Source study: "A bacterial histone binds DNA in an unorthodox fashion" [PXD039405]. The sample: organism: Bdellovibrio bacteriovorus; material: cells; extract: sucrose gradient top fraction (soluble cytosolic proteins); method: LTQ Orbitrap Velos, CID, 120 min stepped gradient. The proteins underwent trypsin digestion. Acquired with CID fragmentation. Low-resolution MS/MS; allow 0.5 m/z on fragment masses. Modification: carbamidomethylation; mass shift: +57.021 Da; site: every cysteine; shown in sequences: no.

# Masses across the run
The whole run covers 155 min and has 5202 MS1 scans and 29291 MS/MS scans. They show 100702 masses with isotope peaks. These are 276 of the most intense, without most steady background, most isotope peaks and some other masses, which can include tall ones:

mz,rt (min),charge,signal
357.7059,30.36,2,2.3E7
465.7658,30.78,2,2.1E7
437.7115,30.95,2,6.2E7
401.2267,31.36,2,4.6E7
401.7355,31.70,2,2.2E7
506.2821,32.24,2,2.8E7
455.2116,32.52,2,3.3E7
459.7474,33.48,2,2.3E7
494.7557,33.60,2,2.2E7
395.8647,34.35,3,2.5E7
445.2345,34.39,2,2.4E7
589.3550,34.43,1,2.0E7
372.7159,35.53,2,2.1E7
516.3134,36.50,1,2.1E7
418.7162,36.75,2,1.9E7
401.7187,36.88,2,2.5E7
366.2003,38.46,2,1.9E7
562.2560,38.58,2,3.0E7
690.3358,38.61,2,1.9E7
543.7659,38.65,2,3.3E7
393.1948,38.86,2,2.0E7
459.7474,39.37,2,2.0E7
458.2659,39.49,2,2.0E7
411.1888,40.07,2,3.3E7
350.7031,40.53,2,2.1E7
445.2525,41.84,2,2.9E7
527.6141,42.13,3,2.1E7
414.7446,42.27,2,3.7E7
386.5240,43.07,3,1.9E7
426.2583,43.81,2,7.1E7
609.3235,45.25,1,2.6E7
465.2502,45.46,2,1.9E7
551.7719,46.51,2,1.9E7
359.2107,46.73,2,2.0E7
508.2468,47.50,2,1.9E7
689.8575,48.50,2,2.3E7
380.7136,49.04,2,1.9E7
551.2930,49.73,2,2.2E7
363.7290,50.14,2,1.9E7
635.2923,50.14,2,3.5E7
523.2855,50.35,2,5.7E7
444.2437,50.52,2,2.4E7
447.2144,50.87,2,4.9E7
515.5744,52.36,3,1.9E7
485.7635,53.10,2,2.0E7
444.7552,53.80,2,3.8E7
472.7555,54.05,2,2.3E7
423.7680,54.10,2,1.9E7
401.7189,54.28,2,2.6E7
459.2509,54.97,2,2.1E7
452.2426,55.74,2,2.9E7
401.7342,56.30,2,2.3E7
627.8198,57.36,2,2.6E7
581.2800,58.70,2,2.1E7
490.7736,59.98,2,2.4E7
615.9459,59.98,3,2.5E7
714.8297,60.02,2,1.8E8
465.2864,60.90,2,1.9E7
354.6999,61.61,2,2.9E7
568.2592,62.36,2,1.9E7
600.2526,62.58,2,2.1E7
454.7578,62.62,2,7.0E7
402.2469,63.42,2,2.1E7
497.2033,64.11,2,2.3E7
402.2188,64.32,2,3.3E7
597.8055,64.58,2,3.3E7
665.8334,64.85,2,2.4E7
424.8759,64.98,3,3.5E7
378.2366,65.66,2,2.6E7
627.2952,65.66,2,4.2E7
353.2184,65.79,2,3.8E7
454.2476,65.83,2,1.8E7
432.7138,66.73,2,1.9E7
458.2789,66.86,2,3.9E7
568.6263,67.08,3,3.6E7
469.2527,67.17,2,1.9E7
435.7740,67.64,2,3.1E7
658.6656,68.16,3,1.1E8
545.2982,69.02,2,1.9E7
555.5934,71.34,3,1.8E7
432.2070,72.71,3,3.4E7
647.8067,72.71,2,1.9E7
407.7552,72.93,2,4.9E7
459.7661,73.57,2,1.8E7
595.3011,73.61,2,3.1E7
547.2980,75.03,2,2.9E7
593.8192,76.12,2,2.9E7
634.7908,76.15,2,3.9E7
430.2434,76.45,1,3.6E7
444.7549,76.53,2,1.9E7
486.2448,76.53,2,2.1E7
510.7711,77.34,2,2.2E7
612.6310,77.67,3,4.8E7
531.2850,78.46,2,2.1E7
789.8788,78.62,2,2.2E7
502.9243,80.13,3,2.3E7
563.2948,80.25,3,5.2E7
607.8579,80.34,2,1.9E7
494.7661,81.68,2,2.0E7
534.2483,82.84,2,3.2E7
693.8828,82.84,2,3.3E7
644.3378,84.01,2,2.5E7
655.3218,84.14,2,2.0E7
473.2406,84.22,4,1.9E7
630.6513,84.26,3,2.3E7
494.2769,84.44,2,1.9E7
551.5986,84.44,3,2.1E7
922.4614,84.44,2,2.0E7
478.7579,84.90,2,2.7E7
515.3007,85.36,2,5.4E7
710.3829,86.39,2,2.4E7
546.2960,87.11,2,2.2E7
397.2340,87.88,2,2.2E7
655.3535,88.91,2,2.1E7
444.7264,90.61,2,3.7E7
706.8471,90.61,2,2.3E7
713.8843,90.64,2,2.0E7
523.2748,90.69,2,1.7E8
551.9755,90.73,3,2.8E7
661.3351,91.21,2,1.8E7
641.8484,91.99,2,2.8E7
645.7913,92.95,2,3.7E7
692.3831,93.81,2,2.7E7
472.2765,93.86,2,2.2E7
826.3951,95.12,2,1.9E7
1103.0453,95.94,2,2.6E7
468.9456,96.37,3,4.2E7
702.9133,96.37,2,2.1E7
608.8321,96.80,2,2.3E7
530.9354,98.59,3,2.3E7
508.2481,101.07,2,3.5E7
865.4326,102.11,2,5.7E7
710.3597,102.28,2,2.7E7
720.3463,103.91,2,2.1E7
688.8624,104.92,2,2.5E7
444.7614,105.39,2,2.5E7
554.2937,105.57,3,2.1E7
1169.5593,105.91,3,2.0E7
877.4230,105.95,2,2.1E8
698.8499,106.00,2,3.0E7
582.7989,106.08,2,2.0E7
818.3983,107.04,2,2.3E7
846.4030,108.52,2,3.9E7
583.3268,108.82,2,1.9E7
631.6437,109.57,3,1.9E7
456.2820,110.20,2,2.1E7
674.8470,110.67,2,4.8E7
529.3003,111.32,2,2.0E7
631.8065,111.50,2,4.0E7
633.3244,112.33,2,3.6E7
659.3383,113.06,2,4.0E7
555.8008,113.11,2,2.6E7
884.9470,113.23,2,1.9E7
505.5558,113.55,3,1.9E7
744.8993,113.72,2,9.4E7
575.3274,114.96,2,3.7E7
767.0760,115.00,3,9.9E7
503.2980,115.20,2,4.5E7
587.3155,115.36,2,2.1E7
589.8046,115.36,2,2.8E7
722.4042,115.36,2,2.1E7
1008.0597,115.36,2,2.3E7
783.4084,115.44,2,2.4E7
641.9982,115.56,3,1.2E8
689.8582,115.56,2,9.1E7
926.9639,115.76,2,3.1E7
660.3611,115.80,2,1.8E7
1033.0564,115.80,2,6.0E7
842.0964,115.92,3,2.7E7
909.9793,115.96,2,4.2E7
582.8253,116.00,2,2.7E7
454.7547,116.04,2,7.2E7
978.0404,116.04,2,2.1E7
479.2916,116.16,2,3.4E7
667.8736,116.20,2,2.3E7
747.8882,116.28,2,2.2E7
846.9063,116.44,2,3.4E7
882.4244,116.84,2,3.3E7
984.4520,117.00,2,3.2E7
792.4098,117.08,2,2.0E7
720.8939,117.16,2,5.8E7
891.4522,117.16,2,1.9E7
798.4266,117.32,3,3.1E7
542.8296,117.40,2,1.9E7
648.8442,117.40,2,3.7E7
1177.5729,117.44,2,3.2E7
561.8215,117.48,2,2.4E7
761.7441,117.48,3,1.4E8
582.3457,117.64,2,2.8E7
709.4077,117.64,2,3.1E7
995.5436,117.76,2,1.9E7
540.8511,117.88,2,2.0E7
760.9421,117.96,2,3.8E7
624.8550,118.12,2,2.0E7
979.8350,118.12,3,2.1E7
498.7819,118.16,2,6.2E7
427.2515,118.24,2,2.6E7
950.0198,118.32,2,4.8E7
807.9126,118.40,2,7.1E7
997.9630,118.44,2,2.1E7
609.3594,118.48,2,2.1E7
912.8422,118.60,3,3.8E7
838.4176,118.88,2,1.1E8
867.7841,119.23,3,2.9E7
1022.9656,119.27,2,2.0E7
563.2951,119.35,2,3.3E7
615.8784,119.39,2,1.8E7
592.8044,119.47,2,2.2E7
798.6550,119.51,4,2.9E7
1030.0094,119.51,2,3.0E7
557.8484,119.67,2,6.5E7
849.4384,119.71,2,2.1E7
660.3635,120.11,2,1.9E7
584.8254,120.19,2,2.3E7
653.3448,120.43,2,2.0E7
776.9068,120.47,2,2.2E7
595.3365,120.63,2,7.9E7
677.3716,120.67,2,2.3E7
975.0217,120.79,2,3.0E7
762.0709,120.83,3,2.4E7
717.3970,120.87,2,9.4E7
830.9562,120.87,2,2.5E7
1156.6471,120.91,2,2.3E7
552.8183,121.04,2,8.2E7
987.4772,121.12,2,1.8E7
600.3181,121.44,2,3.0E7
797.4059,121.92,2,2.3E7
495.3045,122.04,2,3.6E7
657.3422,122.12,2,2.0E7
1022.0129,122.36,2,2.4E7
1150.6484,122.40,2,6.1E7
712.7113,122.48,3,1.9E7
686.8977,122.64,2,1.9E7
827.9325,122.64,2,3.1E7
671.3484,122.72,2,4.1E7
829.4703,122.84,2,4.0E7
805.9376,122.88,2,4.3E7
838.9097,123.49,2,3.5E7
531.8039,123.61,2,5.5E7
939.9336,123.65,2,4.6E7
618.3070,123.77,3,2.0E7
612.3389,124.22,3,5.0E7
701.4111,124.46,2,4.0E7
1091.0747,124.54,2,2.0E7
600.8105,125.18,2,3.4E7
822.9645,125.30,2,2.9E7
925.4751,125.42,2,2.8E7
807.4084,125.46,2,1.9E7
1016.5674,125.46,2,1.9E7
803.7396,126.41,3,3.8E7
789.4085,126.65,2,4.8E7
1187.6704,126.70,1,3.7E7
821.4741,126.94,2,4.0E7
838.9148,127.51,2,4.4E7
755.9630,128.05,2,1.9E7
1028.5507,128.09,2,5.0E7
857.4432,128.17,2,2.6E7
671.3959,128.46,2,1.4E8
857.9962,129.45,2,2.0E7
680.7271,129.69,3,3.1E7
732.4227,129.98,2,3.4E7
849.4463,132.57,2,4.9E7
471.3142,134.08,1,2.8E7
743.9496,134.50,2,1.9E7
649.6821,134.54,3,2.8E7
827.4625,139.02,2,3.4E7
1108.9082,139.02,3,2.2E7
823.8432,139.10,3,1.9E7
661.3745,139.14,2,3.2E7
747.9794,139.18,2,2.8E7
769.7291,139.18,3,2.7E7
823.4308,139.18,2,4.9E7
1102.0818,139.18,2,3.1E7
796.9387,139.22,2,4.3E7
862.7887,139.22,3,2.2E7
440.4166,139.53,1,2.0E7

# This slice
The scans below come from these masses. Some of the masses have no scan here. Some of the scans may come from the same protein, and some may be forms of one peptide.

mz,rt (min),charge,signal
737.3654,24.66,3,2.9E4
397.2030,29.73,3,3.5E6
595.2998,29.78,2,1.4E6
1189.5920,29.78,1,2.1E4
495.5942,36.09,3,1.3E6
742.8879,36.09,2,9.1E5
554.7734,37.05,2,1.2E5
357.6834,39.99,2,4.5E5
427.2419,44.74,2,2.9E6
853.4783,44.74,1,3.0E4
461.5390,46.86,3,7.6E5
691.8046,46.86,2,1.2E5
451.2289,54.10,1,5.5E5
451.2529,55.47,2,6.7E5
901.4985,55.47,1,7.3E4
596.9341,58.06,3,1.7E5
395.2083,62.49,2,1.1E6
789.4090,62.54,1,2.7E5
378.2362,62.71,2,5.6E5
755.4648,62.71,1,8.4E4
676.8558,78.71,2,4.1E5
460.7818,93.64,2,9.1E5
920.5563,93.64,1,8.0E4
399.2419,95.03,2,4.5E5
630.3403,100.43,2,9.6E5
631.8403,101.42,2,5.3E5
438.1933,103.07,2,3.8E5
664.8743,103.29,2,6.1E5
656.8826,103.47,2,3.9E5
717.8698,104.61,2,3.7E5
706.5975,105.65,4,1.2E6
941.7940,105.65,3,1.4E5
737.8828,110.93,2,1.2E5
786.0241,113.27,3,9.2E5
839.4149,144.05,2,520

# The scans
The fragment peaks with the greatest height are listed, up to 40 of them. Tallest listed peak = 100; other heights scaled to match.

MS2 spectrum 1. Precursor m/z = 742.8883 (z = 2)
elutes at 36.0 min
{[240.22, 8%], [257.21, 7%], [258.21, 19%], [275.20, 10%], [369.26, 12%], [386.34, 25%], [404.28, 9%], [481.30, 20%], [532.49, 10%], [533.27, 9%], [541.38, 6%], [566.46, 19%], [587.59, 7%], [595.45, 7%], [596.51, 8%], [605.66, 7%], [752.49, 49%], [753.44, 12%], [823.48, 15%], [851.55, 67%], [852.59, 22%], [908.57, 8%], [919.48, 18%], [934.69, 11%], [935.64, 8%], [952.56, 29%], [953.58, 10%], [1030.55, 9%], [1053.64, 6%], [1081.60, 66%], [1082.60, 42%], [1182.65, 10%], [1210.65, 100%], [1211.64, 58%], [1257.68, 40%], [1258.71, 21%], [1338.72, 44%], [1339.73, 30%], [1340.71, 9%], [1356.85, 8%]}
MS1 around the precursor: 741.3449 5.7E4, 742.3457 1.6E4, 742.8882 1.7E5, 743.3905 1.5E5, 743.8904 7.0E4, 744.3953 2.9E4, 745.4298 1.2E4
Sequence: ARPIQGEVTEEQK (0.99)
From: ATP-dependent RNA helicase (rhlB, Q6MHS8)
Peak identities:
- b(11), 1210.65
- b(8), 851.55
- b(10), 1081.60
- b(11) M+1, 1211.64
- b(7), 752.49
- b(12), 1338.72
- b(10) M+1, 1082.60
- y(11), 1257.68
- b(12) M+1, 1339.73
- b(9), 952.56
- y(3)-H2O, 386.34
- b(8) M+1, 852.59
- y(11) M+1, 1258.71
- b(5), 566.46
- y(2)-NH3, 258.21
- y(8), 919.48
- a(8), 823.48
- b(7) M+1, 753.44
- b(9)-H2O, 934.69
- b(9) M+1, 953.58
- y(2), 275.20
- a(11), 1182.65
- y(4), 533.27
- y(3), 404.28
- y(9)-NH3, 1030.55
- b(9)-H2O M+1, 935.64
- a(6), 595.45
- y(2)-H2O, 257.21
- b(10)^2, 541.38
- a(10), 1053.64

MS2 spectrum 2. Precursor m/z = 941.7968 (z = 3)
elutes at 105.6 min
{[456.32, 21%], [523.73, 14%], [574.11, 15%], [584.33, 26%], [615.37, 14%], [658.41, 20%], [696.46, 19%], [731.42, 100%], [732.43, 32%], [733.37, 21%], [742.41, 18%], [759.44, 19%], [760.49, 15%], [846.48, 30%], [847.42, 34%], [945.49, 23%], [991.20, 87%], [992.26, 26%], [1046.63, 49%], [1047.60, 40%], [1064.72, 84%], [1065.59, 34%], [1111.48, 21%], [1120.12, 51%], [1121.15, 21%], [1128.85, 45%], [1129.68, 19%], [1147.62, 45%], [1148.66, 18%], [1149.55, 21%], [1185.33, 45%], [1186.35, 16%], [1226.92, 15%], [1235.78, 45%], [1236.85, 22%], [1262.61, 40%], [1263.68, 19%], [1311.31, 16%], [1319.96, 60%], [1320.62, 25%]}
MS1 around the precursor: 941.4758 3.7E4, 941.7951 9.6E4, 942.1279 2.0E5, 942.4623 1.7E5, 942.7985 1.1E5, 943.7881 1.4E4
Sequence: GKPATLQFTPTANSFDTTVDFQGSHR (0.99)
From: Uncharacterized protein (Bd2227, Q6MKZ9)
Peak identities:
- y(6), 731.42
- y(18)^2, 991.20
- y(19)^2, 1064.72
- y(24)^2, 1319.96
- y(9), 1046.63
- y(10), 1147.62
- y(21)^2, 1185.33
- y(20)^2, 1128.85
- y(22)^2, 1235.78
- y(11), 1262.61
- y(9) M+1, 1047.60
- y(6) M+1, 732.43
- y(7), 846.48
- y(5), 584.33
- y(8), 945.49
- y(4), 456.32
- y(11) M+1, 1263.68
- b(7), 696.46
- y(10) M+1, 1148.66
- y(9)^2, 523.73

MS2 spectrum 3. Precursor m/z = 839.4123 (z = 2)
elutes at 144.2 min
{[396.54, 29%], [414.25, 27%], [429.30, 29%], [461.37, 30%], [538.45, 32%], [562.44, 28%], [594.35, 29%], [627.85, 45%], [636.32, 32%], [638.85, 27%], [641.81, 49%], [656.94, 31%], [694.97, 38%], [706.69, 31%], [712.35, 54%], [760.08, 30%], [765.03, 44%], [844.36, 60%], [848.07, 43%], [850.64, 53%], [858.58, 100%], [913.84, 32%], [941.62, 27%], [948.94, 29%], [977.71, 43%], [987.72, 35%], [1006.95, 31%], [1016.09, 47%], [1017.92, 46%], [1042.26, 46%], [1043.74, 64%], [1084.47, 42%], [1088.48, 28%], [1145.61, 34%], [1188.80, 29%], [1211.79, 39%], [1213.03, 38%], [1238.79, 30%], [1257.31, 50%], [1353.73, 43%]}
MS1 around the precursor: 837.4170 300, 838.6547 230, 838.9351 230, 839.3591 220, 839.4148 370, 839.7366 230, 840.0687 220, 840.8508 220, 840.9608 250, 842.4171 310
Sequence: no confident match

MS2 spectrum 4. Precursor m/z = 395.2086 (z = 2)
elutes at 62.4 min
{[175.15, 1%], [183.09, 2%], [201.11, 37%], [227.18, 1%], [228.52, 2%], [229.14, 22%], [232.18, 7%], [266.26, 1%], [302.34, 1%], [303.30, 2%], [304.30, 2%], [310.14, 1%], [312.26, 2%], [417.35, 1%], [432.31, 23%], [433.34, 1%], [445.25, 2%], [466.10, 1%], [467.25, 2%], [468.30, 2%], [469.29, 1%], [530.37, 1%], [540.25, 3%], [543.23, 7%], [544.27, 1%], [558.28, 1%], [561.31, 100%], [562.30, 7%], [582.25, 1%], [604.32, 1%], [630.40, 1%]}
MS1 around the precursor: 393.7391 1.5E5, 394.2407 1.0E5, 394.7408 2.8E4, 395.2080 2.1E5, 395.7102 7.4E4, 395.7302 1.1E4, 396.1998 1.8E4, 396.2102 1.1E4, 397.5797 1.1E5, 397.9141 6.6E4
Sequence: DIESLGR (0.99)
From: ATP-dependent RNA helicase (rhlB, Q6MHS8)
Peak identities:
- y(5), 561.31
- a(2), 201.11
- y(4), 432.31
- b(2), 229.14
- y(5)-H2O, 543.23
- y(2), 232.18
- y(5) M+1, 562.30
- b(5)-H2O, 540.25
- b(4), 445.25
- y(4) M+1, 433.34

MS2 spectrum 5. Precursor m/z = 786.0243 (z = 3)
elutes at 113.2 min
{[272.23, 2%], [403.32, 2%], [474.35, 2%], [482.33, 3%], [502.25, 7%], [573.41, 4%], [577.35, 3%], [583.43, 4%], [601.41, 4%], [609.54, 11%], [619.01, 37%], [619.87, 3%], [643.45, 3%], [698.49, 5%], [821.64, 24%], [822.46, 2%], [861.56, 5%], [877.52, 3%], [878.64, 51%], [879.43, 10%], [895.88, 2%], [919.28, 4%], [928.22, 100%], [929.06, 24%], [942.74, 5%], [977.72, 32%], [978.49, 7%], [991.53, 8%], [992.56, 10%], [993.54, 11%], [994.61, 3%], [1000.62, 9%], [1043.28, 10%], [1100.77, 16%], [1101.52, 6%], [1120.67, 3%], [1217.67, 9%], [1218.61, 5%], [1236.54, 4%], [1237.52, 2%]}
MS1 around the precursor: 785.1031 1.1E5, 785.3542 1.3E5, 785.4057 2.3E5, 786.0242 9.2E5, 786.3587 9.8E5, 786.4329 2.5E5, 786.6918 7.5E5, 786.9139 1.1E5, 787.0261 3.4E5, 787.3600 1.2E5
Sequence: GVDMVVNYELPM[+15.9949]DSESYVHR (0.99)
From: ATP-dependent RNA helicase (rhlB, Q6MHS8)
Peak identities:
- y(15)^2, 928.22
- y(14)^2, 878.64
- y(10)^2, 619.01
- y(16)^2, 977.72
- y(13)^2, 821.64
- y(18)^2, 1100.77
- b(11)^2, 609.54
- y(8), 992.56
- y(17)^2, 1043.28
- b(11), 1217.67
- b(5), 502.25
- b(7)-NH3, 698.49
- b(6), 601.41
- b(6)-H2O, 583.43
- y(10), 1236.54
- a(6), 573.41
- b(10), 1120.67
- y(5)-H2O, 643.45
- y(7), 877.52
- b(4), 403.32
- y(10) M+1, 1237.52
- b(3), 272.23
- a(5), 474.35

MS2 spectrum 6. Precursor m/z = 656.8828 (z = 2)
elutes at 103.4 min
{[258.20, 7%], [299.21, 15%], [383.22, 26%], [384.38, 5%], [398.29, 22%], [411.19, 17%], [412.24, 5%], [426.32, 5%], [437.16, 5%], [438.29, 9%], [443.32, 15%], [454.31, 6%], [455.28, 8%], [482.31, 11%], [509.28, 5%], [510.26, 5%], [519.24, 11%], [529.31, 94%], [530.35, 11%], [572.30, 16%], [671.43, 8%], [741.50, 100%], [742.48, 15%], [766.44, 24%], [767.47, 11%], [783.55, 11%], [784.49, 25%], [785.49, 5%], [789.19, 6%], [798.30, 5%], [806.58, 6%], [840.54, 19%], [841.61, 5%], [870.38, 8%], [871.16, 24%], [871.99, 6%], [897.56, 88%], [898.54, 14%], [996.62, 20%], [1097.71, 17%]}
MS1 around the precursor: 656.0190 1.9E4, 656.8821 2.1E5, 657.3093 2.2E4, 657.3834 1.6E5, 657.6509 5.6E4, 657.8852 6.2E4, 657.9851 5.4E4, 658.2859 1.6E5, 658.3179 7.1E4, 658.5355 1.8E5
Sequence: SQTVGVVLPLSGR (0.99)
From: Branched-chain amino acid transport system substrate-binding protein (livJ, Q6MGQ1)
Peak identities:
- y(7), 741.50
- y(5), 529.31
- y(9), 897.56
- b(8), 784.49
- b(8)-H2O, 766.44
- b(4)-H2O, 398.29
- y(10), 996.62
- y(8), 840.54
- y(11), 1097.71
- b(6), 572.30
- y(7) M+1, 742.48
- b(3)-H2O, 299.21
- y(9) M+1, 898.54
- y(5) M+1, 530.35
- b(5)-H2O, 455.28
- b(7), 671.43
- y(8) M+1, 841.61
- b(8) M+1, 785.49

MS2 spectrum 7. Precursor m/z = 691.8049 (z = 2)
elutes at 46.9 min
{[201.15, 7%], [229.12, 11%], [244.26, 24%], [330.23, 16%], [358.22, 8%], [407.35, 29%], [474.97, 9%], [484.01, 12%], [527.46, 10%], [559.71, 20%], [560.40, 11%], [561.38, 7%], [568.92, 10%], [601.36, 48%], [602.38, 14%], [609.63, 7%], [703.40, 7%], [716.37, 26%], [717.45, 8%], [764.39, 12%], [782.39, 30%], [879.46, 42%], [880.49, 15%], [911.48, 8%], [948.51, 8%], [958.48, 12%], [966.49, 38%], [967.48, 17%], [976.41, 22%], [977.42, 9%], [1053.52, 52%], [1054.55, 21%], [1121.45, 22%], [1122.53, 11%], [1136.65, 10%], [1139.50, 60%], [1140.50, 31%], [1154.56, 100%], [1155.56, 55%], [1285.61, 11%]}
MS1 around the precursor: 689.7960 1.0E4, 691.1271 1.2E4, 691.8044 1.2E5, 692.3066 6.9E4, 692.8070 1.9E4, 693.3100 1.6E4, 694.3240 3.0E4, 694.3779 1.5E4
Sequence: PMTSSYDGHYPK (0.99)
From: ATP-dependent RNA helicase (rhlB, Q6MHS8)
Peak identities:
- y(10), 1154.56
- b(10), 1139.50
- y(10) M+1, 1155.56
- y(9), 1053.52
- y(5), 601.36
- y(7), 879.46
- y(8), 966.49
- b(10) M+1, 1140.50
- b(7), 782.39
- y(3), 407.35
- y(6), 716.37
- y(2), 244.26
- b(10)-H2O, 1121.45
- b(9), 976.41
- y(9) M+1, 1054.55
- y(8) M+1, 967.48
- b(3), 330.23
- y(7) M+1, 880.49
- y(5) M+1, 602.38
- b(7)-H2O, 764.39
- y(8)^2, 484.01
- b(9)-H2O, 958.48
- y(11), 1285.61
- b(10)-H2O M+1, 1122.53
- b(2), 229.12
- y(9)^2, 527.46
- y(10)-H2O, 1136.65
- y(10)-H2O^2, 568.92
- b(9) M+1, 977.42
- y(8)-H2O^2, 474.97
- y(8)-H2O, 948.51
- y(6) M+1, 717.45
- a(2), 201.15

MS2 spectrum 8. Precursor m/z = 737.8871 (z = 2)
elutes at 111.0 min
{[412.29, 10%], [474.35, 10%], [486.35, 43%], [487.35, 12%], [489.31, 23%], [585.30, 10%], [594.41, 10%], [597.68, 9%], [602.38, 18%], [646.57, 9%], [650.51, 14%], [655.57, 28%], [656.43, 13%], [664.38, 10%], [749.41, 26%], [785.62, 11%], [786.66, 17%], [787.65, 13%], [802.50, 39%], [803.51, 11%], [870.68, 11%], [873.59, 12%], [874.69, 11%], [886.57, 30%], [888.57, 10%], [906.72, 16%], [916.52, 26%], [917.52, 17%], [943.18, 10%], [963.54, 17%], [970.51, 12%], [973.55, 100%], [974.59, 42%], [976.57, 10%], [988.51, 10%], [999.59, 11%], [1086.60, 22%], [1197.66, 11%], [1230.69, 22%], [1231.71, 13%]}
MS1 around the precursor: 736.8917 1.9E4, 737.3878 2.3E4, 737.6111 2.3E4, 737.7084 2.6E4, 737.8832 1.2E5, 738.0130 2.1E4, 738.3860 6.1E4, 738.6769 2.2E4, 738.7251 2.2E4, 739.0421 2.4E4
Sequence: FPGSLGNLSINAER (0.99)
From: Branched-chain amino acid transport system substrate-binding protein (livJ, Q6MGQ1)
Peak identities:
- y(9), 973.55
- y(9) M+1, 974.59
- y(7), 802.50
- y(8), 916.52
- y(4), 489.31
- y(10), 1086.60
- y(12), 1230.69
- y(5), 602.38
- y(8) M+1, 917.52
- y(12) M+1, 1231.71
- b(9), 873.59
- y(7) M+1, 803.51
- y(13)^2, 664.38
- a(5), 474.35

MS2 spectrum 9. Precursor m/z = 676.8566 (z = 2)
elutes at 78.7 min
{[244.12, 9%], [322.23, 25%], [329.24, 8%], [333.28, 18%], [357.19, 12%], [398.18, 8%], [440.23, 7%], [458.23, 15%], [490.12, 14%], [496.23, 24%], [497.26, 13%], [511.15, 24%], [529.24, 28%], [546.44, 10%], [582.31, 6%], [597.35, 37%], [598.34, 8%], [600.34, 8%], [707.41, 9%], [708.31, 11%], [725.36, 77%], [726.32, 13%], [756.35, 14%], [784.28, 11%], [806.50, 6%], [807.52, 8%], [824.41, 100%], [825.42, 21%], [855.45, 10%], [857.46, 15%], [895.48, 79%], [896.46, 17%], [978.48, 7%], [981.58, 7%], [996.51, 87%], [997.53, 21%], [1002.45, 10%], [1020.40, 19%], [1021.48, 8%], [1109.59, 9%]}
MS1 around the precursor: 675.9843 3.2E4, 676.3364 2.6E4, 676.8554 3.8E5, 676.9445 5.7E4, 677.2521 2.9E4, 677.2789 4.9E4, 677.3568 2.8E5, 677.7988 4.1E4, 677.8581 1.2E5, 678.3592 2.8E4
Sequence: GGEITAVQTYSVK (0.99)
From: Branched-chain amino acid transport system substrate-binding protein (livJ, Q6MGQ1)
Peak identities:
- y(7), 824.41
- y(9), 996.51
- y(8), 895.48
- y(6), 725.36
- y(5), 597.35
- b(6), 529.24
- y(4), 496.23
- b(6)-H2O, 511.15
- y(7) M+1, 825.42
- y(9) M+1, 997.53
- b(10), 1020.40
- y(3), 333.28
- y(8) M+1, 896.46
- b(9), 857.46
- b(5), 458.23
- b(8), 756.35
- y(6) M+1, 726.32
- b(4), 357.19
- y(6)-NH3, 708.31
- y(10)-H2O^2, 546.44
- b(10)-H2O, 1002.45
- b(3), 244.12
- y(6)-H2O, 707.41
- y(10), 1109.59
- a(4), 329.24
- b(10) M+1, 1021.48
- y(5) M+1, 598.34
- y(7)-NH3, 807.52
- a(7), 600.34
- b(5)-H2O, 440.23
- y(9)-H2O, 978.48
- y(7)-H2O, 806.50

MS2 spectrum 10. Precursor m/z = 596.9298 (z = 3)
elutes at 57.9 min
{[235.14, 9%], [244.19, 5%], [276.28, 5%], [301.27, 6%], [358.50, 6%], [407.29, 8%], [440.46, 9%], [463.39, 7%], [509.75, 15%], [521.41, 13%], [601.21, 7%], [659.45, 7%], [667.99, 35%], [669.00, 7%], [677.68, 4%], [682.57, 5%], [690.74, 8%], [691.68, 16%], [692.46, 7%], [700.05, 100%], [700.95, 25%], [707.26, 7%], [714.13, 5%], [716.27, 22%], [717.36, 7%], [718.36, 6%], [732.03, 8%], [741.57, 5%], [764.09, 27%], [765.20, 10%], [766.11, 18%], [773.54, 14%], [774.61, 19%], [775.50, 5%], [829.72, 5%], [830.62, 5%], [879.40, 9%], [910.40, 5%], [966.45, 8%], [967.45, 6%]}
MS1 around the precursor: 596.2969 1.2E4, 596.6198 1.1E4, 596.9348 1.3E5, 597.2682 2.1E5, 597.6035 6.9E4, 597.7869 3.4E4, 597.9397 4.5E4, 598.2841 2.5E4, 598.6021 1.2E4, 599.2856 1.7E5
Relative to scan 7, the neutral mass is about 406.17 Da heavier. Shared peaks include scan 7's y(2), y(3), y(5), y(6), y(7) and y(8).
Sequence: DFKPM[+15.9949]TSSYDGHYPK (0.90)
From: ATP-dependent RNA helicase (rhlB, Q6MHS8)
Peak identities:
- y(12)^2, 700.05
- y(13)^2, 764.09
- y(6), 716.27
- b(12)^2, 691.68
- y(13)^3, 509.75
- b(13)^2, 773.54
- y(7)^2, 440.46
- a(2), 235.14
- y(7), 879.40
- y(3), 407.29
- y(8), 966.45
- y(5), 601.21
- y(6) M+1, 717.36
- y(5)^2, 301.27
- y(8) M+1, 967.45
- y(2), 244.19
- b(8), 910.40

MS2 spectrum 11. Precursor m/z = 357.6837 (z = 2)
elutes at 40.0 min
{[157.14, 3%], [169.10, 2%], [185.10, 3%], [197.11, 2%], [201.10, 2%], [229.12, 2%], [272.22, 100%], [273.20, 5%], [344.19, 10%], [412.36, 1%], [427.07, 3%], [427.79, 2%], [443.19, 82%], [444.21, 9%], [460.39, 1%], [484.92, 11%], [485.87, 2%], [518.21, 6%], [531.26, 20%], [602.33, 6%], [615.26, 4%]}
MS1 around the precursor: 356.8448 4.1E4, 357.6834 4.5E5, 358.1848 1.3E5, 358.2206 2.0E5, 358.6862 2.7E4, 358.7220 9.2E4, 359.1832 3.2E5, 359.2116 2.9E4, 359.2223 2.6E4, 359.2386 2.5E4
Sequence: unknown

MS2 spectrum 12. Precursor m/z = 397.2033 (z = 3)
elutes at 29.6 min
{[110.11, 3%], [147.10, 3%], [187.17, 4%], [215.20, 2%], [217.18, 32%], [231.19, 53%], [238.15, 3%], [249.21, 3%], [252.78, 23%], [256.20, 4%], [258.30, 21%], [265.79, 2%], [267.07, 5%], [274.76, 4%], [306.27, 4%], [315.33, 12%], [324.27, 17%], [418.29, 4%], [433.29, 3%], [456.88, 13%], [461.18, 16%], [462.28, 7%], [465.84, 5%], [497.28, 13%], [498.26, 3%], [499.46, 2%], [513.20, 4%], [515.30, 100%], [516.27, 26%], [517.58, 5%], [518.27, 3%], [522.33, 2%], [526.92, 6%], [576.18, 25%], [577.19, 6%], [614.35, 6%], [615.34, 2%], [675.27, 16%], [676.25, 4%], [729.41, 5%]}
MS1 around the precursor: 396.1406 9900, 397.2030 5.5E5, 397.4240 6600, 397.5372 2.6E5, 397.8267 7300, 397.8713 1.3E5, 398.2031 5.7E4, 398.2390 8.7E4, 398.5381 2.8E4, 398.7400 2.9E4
Sequence: HEGHDVPGTLK (0.99)
From: Uncharacterized protein (Bd2227, Q6MKZ9)
Peak identities:
- y(5), 515.30
- b(4)^2, 231.19
- y(5) M+1, 516.27
- b(5), 576.18
- y(5)^2, 258.30
- b(3), 324.27
- b(4), 461.18
- b(6), 675.27
- y(5)-H2O, 497.28
- b(9)-H2O^2, 456.88
- b(5) M+1, 577.19
- y(6), 614.35
- y(10)^2, 526.92
- b(9)^2, 465.84
- y(7), 729.41
- b(2), 267.07
- y(4), 418.29
- b(6) M+1, 676.25
- b(10)-H2O^2, 513.20
- y(1), 147.10
- b(10)^2, 522.33
- y(6) M+1, 615.34

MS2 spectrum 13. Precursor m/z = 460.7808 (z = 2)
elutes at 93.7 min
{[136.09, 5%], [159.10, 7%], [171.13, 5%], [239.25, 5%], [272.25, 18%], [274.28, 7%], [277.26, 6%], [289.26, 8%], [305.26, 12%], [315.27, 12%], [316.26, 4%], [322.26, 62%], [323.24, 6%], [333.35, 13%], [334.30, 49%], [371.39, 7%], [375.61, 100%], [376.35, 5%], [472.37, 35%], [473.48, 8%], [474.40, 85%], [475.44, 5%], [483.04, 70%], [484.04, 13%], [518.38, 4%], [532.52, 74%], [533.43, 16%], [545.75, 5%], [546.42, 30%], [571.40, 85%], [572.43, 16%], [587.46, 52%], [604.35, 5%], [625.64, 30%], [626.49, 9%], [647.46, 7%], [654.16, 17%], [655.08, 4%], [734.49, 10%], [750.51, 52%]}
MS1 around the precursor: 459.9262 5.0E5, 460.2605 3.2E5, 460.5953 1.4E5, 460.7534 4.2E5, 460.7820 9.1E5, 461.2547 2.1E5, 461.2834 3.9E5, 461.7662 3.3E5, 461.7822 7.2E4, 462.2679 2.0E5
Sequence: GLYLVTVR (0.99)
From: Prepilin-type N-terminal cleavage/methylation domain-containing protein (Bd2725, Q6MJP5)
Peak identities:
- y(4), 474.40
- y(6), 750.51
- y(5), 587.46
- b(3), 334.30
- b(5), 546.42
- y(2), 274.28
- b(6), 647.46
- b(2), 171.13
- Imm-Y, 136.09
- y(4) M+1, 475.44
- a(5), 518.38

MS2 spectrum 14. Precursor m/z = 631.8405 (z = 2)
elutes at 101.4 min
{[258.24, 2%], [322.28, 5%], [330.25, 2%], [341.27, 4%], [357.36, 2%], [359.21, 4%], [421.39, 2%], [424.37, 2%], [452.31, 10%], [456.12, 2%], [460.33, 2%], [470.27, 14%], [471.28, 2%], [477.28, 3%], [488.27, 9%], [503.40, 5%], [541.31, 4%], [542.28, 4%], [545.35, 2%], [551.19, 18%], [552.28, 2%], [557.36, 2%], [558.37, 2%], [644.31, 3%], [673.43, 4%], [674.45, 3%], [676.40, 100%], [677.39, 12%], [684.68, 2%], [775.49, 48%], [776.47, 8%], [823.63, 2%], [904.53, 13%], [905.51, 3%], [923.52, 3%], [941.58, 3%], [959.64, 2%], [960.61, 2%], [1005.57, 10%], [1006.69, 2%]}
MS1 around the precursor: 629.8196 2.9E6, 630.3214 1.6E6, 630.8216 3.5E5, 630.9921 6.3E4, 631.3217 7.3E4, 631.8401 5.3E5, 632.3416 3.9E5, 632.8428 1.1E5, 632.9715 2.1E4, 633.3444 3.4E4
Sequence: SGLTEVGPTVFR (0.99)
From: Branched-chain amino acid transport system substrate-binding protein (livJ, Q6MGQ1)
Peak identities:
- y(6), 676.40
- y(7), 775.49
- b(5)-H2O, 470.27
- y(8), 904.53
- y(6) M+1, 677.39
- y(9), 1005.57
- b(5), 488.27
- y(7) M+1, 776.47
- y(2), 322.28
- y(9)^2, 503.40
- b(4), 359.21
- b(4)-H2O, 341.27
- b(7), 644.31
- b(10)-H2O, 923.52
- b(10), 941.58
- y(8) M+1, 905.51
- a(5), 460.33
- y(3), 421.39
- y(9) M+1, 1006.69

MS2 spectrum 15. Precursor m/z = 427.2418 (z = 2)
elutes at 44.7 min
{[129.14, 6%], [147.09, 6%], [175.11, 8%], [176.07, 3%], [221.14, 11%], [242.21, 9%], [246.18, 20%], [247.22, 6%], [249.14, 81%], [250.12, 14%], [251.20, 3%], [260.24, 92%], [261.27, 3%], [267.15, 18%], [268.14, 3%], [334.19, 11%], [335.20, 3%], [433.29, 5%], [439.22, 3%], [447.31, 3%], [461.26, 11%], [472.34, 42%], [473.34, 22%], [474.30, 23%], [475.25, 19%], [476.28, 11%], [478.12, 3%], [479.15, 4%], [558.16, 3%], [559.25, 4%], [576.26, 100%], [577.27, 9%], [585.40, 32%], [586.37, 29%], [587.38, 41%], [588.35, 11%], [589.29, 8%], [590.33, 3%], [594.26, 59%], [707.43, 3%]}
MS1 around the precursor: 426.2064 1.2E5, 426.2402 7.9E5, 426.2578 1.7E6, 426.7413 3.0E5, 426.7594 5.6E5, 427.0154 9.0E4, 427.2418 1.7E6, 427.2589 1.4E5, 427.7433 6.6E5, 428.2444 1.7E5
Sequence: EHLVDLK (0.98)
From: ATP-dependent RNA helicase (rhlB, Q6MHS8)
Peak identities:
- b(5)-H2O, 576.26
- y(2), 260.24
- b(2)-H2O, 249.14
- b(5), 594.26
- y(5), 587.38
- y(4), 474.30
- b(2), 267.15
- y(5) M+1, 588.35
- b(4)-H2O, 461.26
- y(2)-H2O, 242.21
- b(5)-H2O M+1, 577.27
- y(1)-H2O, 129.14
- y(1), 147.09
- b(4), 479.15

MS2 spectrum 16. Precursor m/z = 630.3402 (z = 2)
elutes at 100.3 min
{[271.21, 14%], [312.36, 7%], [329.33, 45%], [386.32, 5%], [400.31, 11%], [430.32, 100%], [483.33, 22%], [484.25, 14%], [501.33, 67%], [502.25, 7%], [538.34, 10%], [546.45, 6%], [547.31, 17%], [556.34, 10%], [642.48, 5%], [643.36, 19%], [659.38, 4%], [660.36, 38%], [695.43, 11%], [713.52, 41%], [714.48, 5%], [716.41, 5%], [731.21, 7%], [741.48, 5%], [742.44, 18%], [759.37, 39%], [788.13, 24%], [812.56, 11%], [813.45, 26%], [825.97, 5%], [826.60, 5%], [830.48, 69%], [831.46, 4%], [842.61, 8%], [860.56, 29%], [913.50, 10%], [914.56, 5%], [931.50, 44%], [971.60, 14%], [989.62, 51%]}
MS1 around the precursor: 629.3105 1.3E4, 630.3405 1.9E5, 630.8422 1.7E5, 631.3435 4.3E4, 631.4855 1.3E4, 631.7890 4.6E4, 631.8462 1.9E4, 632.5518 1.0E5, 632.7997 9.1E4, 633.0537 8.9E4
Sequence: NGVEFIVATPGR (0.99)
From: ATP-dependent RNA helicase (rhlB, Q6MHS8)
Peak identities:
- y(4), 430.32
- b(8), 830.48
- y(5), 501.33
- y(9), 989.62
- y(3), 329.33
- b(9), 931.50
- y(7), 713.52
- b(7), 759.37
- b(6), 660.36
- y(8), 860.56
- b(8)-NH3, 813.45
- y(5)-H2O, 483.33
- b(6)-NH3, 643.36
- b(7)-NH3, 742.44
- b(5), 547.31
- y(9)-H2O, 971.60
- b(3), 271.21
- b(4), 400.31
- b(8)-H2O, 812.56
- y(7)-H2O, 695.43
- b(9)-H2O, 913.50
- y(8)-H2O, 842.61
- y(5) M+1, 502.25
- y(3)-NH3, 312.36
- y(7) M+1, 714.48
- b(6)-H2O, 642.48
- b(7)-H2O, 741.48
- b(8) M+1, 831.46

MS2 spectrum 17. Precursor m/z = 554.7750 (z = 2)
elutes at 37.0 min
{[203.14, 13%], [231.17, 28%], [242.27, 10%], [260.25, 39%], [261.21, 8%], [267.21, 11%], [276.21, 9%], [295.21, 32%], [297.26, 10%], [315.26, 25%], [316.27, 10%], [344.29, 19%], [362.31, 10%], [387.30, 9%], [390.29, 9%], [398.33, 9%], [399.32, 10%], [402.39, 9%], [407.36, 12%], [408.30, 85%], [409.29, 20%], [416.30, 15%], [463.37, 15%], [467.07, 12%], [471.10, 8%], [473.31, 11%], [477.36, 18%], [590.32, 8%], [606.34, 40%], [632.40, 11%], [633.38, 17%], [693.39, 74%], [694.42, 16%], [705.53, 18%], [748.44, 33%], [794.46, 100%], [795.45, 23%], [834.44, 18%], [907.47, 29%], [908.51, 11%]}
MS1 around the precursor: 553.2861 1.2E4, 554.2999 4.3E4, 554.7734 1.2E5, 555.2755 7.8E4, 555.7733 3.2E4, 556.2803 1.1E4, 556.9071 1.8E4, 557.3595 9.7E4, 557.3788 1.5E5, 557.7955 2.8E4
Sequence: NSLTSGM[+15.9949]QVR (0.99)
From: Branched-chain amino acid transport system substrate-binding protein (livJ, Q6MGQ1)
Peak identities:
- y(7), 794.46
- y(6), 693.39
- y(5), 606.34
- y(8), 907.47
- b(3), 315.26
- y(7) M+1, 795.45
- y(6) M+1, 694.42
- b(4), 416.30
- y(8) M+1, 908.51
- b(3)-H2O, 297.26
- b(4)-NH3, 399.32
- y(3), 402.39

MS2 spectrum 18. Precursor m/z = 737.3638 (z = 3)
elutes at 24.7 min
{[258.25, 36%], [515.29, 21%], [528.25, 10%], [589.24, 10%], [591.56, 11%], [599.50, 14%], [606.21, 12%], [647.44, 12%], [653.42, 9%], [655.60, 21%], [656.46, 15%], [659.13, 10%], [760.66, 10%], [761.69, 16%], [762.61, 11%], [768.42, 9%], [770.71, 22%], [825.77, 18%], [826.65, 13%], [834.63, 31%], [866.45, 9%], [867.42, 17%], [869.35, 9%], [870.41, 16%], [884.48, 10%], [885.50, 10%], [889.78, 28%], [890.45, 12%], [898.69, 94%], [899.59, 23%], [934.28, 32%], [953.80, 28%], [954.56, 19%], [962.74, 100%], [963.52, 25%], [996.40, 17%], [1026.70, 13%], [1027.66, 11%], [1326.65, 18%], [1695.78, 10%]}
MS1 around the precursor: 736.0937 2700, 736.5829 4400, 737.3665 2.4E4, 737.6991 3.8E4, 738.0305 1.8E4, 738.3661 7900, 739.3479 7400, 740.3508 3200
Sequence: SAQGAGAQQTQGGGQRPDSRPR (0.90)
From: ATP-dependent RNA helicase (rhlB, Q6MHS8)
Peak identities:
- y(19)^2, 962.74
- y(17)^2, 898.69
- y(4)^2, 258.25
- y(18)^2, 934.28
- y(15)^2, 834.63
- y(14)^2, 770.71
- b(15)-H2O^2 or y(12)^2, 655.60
- y(4), 515.29
- y(16)^2, 870.41
- y(17)^3, 599.50
- y(20)^2, 1026.70
- b(14)-H2O^2 or y(11)^2, 591.56
- b(18), 1695.78
- b(8)-H2O, 653.42
- y(7)-NH3, 866.45

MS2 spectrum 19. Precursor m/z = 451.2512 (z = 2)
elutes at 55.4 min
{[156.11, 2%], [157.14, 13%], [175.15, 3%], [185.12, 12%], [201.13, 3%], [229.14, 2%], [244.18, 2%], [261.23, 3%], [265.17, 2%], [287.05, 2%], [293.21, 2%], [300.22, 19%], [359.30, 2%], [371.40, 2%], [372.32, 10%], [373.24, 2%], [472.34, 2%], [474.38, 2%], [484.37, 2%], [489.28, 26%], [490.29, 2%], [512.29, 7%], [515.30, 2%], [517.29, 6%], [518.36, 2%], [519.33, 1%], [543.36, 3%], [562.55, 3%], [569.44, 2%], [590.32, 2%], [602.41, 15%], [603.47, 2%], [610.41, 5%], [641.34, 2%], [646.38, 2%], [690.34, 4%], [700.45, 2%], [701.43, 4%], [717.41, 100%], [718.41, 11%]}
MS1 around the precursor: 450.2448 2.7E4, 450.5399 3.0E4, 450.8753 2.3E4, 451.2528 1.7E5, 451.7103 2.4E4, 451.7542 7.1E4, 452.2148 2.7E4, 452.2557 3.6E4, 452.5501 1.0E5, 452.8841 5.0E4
Sequence: AIDIVENK (0.99)
From: Branched-chain amino acid transport system substrate-binding protein (livJ, Q6MGQ1)
Peak identities:
- y(6), 717.41
- y(4), 489.28
- b(3), 300.22
- y(5), 602.41
- a(2), 157.14
- b(2), 185.12
- y(6) M+1, 718.41
- y(3)-H2O, 372.32
- b(5), 512.29
- y(2), 261.23
- y(4) M+1, 490.29
- b(6), 641.34
- y(5) M+1, 603.47

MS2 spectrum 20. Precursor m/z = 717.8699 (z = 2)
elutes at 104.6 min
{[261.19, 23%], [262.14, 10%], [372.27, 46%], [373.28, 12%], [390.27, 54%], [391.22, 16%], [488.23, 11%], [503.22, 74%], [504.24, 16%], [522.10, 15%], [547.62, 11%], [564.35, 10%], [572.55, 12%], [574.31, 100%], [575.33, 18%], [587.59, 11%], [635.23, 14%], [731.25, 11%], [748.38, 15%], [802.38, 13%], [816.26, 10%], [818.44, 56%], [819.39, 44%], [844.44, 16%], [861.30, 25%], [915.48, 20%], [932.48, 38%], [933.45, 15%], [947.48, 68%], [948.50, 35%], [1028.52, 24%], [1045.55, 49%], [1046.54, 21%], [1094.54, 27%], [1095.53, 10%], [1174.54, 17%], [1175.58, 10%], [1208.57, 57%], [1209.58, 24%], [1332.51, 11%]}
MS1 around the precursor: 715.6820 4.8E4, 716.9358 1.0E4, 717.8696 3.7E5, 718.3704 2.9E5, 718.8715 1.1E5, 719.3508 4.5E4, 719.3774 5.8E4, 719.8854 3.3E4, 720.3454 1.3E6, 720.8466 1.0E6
Sequence: LLNM[+15.9949]EMLAIENK (0.99)
From: Uncharacterized protein (Bd2227, Q6MKZ9)
Peak identities:
- y(5), 574.31
- y(4), 503.22
- y(8), 947.48
- y(10), 1208.57
- y(7), 818.44
- y(3), 390.27
- b(9), 1045.55
- b(8), 932.48
- y(8) M+1, 948.50
- y(9), 1094.54
- b(7), 861.30
- b(9)-NH3, 1028.52
- y(10) M+1, 1209.58
- y(2), 261.19
- b(9) M+1, 1046.54
- b(8)-NH3, 915.48
- y(5) M+1, 575.33
- b(10), 1174.54
- y(4) M+1, 504.24
- b(7)-NH3, 844.44
- y(3) M+1, 391.22
- b(6), 748.38
- b(8) M+1, 933.45
- b(4), 488.23
- b(6)-NH3, 731.25
- y(9) M+1, 1095.53
- b(10) M+1, 1175.58

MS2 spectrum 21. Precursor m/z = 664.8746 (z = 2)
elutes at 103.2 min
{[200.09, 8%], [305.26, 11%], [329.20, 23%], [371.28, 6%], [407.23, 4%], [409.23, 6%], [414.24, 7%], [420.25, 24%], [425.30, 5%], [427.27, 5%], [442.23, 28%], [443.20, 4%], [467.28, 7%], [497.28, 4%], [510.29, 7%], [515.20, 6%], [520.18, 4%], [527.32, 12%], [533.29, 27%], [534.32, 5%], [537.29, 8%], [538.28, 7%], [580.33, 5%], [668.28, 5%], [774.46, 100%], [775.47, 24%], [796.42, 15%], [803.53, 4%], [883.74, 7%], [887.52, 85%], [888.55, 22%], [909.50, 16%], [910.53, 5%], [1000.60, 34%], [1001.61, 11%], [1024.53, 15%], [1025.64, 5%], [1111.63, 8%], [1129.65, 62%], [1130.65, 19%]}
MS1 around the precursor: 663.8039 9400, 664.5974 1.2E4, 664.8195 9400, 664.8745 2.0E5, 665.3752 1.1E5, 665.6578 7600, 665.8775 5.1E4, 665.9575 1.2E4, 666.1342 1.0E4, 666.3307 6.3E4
Sequence: AQEIILQLDSAK (0.99)
From: Branched-chain amino acid transport system substrate-binding protein (livJ, Q6MGQ1)
Peak identities:
- y(7), 774.46
- y(8), 887.52
- y(10), 1129.65
- y(9), 1000.60
- b(4), 442.23
- y(5), 533.29
- y(7) M+1, 775.47
- y(4), 420.25
- b(3), 329.20
- y(8) M+1, 888.55
- y(10) M+1, 1130.65
- b(8), 909.50
- b(7), 796.42
- b(9), 1024.53
- a(5), 527.32
- y(3), 305.26
- y(9) M+1, 1001.61
- b(2), 200.09
- b(5)-H2O, 537.29
- a(4), 414.24
- y(5)-H2O, 515.20
- b(8) M+1, 910.53
- y(5) M+1, 534.32
- b(9) M+1, 1025.64
- b(6), 668.28
- b(4)-NH3, 425.30
- b(4) M+1, 443.20

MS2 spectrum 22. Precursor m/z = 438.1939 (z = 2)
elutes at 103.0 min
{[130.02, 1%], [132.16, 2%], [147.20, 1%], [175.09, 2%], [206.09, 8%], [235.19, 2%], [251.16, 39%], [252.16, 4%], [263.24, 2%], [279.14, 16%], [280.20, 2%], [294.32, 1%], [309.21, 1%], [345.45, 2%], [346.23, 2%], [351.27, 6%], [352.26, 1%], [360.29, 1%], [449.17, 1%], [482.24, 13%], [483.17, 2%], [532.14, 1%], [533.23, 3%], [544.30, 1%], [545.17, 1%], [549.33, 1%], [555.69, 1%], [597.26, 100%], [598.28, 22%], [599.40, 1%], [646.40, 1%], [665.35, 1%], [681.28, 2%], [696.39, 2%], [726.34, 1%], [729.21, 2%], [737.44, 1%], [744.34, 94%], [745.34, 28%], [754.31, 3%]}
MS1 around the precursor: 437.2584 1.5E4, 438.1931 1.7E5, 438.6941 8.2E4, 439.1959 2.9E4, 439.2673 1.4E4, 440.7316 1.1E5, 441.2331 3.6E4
Sequence: MFDMGFK (0.99)
From: ATP-dependent RNA helicase (rhlB, Q6MHS8)
Peak identities:
- y(5), 597.26
- y(6), 744.34
- a(2), 251.16
- y(6) M+1, 745.34
- y(5) M+1, 598.28
- b(2), 279.14
- y(4), 482.24
- y(3), 351.27
- y(4) M+1, 483.17
- y(3) M+1, 352.26

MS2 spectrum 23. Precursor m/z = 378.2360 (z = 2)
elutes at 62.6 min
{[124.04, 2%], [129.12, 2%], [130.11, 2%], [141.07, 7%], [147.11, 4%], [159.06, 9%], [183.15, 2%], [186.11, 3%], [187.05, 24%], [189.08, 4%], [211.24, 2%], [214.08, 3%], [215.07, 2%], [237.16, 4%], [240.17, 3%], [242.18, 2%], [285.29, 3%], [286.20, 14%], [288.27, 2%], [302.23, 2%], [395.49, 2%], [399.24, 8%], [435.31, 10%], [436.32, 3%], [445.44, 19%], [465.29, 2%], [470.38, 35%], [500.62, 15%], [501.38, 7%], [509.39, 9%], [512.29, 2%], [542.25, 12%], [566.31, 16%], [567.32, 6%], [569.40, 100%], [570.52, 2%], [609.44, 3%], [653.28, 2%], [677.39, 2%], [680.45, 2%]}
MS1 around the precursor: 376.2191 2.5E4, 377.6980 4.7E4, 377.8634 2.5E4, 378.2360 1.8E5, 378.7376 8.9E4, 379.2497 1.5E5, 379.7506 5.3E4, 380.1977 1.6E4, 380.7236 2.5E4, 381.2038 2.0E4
Sequence: GEVIPLK (0.95)
From: Branched-chain amino acid transport system substrate-binding protein (livJ, Q6MGQ1)
Peak identities:
- y(5), 569.40
- y(4), 470.38
- b(2), 187.05
- b(3), 286.20
- a(2), 159.06
- b(4), 399.24
- y(1), 147.11
- y(5)^2, 285.29
- b(6), 609.44
- y(6)-H2O, 680.45
- y(1)-H2O, 129.12
- y(2)-H2O, 242.18
- y(5) M+1, 570.52

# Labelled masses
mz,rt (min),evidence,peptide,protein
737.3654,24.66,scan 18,SAQGAGAQQTQGGGQRPDSRPR,rhlB
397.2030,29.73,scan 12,HEGHDVPGTLK,Uncharacterized protein (Q6MKZ9)
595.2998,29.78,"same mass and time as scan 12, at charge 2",HEGHDVPGTLK,Uncharacterized protein (Q6MKZ9)
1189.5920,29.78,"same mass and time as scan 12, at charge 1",HEGHDVPGTLK,Uncharacterized protein (Q6MKZ9)
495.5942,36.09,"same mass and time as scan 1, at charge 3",ARPIQGEVTEEQK,rhlB
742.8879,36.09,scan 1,ARPIQGEVTEEQK,rhlB
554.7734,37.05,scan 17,NSLTSGM[+15.9949]QVR,livJ
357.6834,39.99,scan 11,unassigned,-
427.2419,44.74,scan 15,EHLVDLK,rhlB
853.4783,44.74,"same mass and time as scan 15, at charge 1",EHLVDLK,rhlB
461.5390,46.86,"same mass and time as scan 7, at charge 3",PMTSSYDGHYPK,rhlB
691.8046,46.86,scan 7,PMTSSYDGHYPK,rhlB
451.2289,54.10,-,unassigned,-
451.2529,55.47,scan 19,AIDIVENK,livJ
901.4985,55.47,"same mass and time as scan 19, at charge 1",AIDIVENK,livJ
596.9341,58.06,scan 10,DFKPM[+15.9949]TSSYDGHYPK,rhlB
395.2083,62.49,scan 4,DIESLGR,rhlB
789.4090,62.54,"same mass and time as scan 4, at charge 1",DIESLGR,rhlB
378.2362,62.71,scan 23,GEVIPLK,livJ
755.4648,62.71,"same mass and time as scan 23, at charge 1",GEVIPLK,livJ
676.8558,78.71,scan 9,GGEITAVQTYSVK,livJ
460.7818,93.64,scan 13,GLYLVTVR,Prepilin-type N-terminal cleavage/methylation domain-containing protein (Q6MJP5)
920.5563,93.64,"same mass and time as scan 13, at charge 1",GLYLVTVR,Prepilin-type N-terminal cleavage/methylation domain-containing protein (Q6MJP5)
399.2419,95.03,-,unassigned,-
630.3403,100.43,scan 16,NGVEFIVATPGR,rhlB
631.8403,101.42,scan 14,SGLTEVGPTVFR,livJ
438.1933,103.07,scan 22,MFDMGFK,rhlB
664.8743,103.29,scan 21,AQEIILQLDSAK,livJ
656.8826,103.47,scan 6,SQTVGVVLPLSGR,livJ
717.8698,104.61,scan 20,LLNM[+15.9949]EMLAIENK,Uncharacterized protein (Q6MKZ9)
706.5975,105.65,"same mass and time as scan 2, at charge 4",GKPATLQFTPTANSFDTTVDFQGSHR,Uncharacterized protein (Q6MKZ9)
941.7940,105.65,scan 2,GKPATLQFTPTANSFDTTVDFQGSHR,Uncharacterized protein (Q6MKZ9)
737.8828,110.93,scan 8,FPGSLGNLSINAER,livJ
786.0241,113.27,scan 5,GVDMVVNYELPM[+15.9949]DSESYVHR,rhlB
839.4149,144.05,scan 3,unassigned,-

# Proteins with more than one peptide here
- Scans 1, 4, 5, 7, 10, 15, 16, 18 and 22: 9 peptides of ATP-dependent RNA helicase (rhlB, Q6MHS8). These scans cover residues 66-78, 141-152, 159-165, 178-184, 331-350, 371-377, 399-413 and 463-484 of its 549 residues.
- Scans 2, 12 and 20: 3 peptides of Uncharacterized protein (Bd2227, Q6MKZ9). These scans cover residues 23-33, 45-56 and 85-110 of its 132 residues.
- Scans 6, 8, 9, 14, 17, 19, 21 and 23: 8 peptides of Branched-chain amino acid transport system substrate-binding protein (livJ, Q6MGQ1). These scans cover residues 97-104, 163-174, 178-190, 275-296, 336-348, 520-533 and 547-553 of its 556 residues.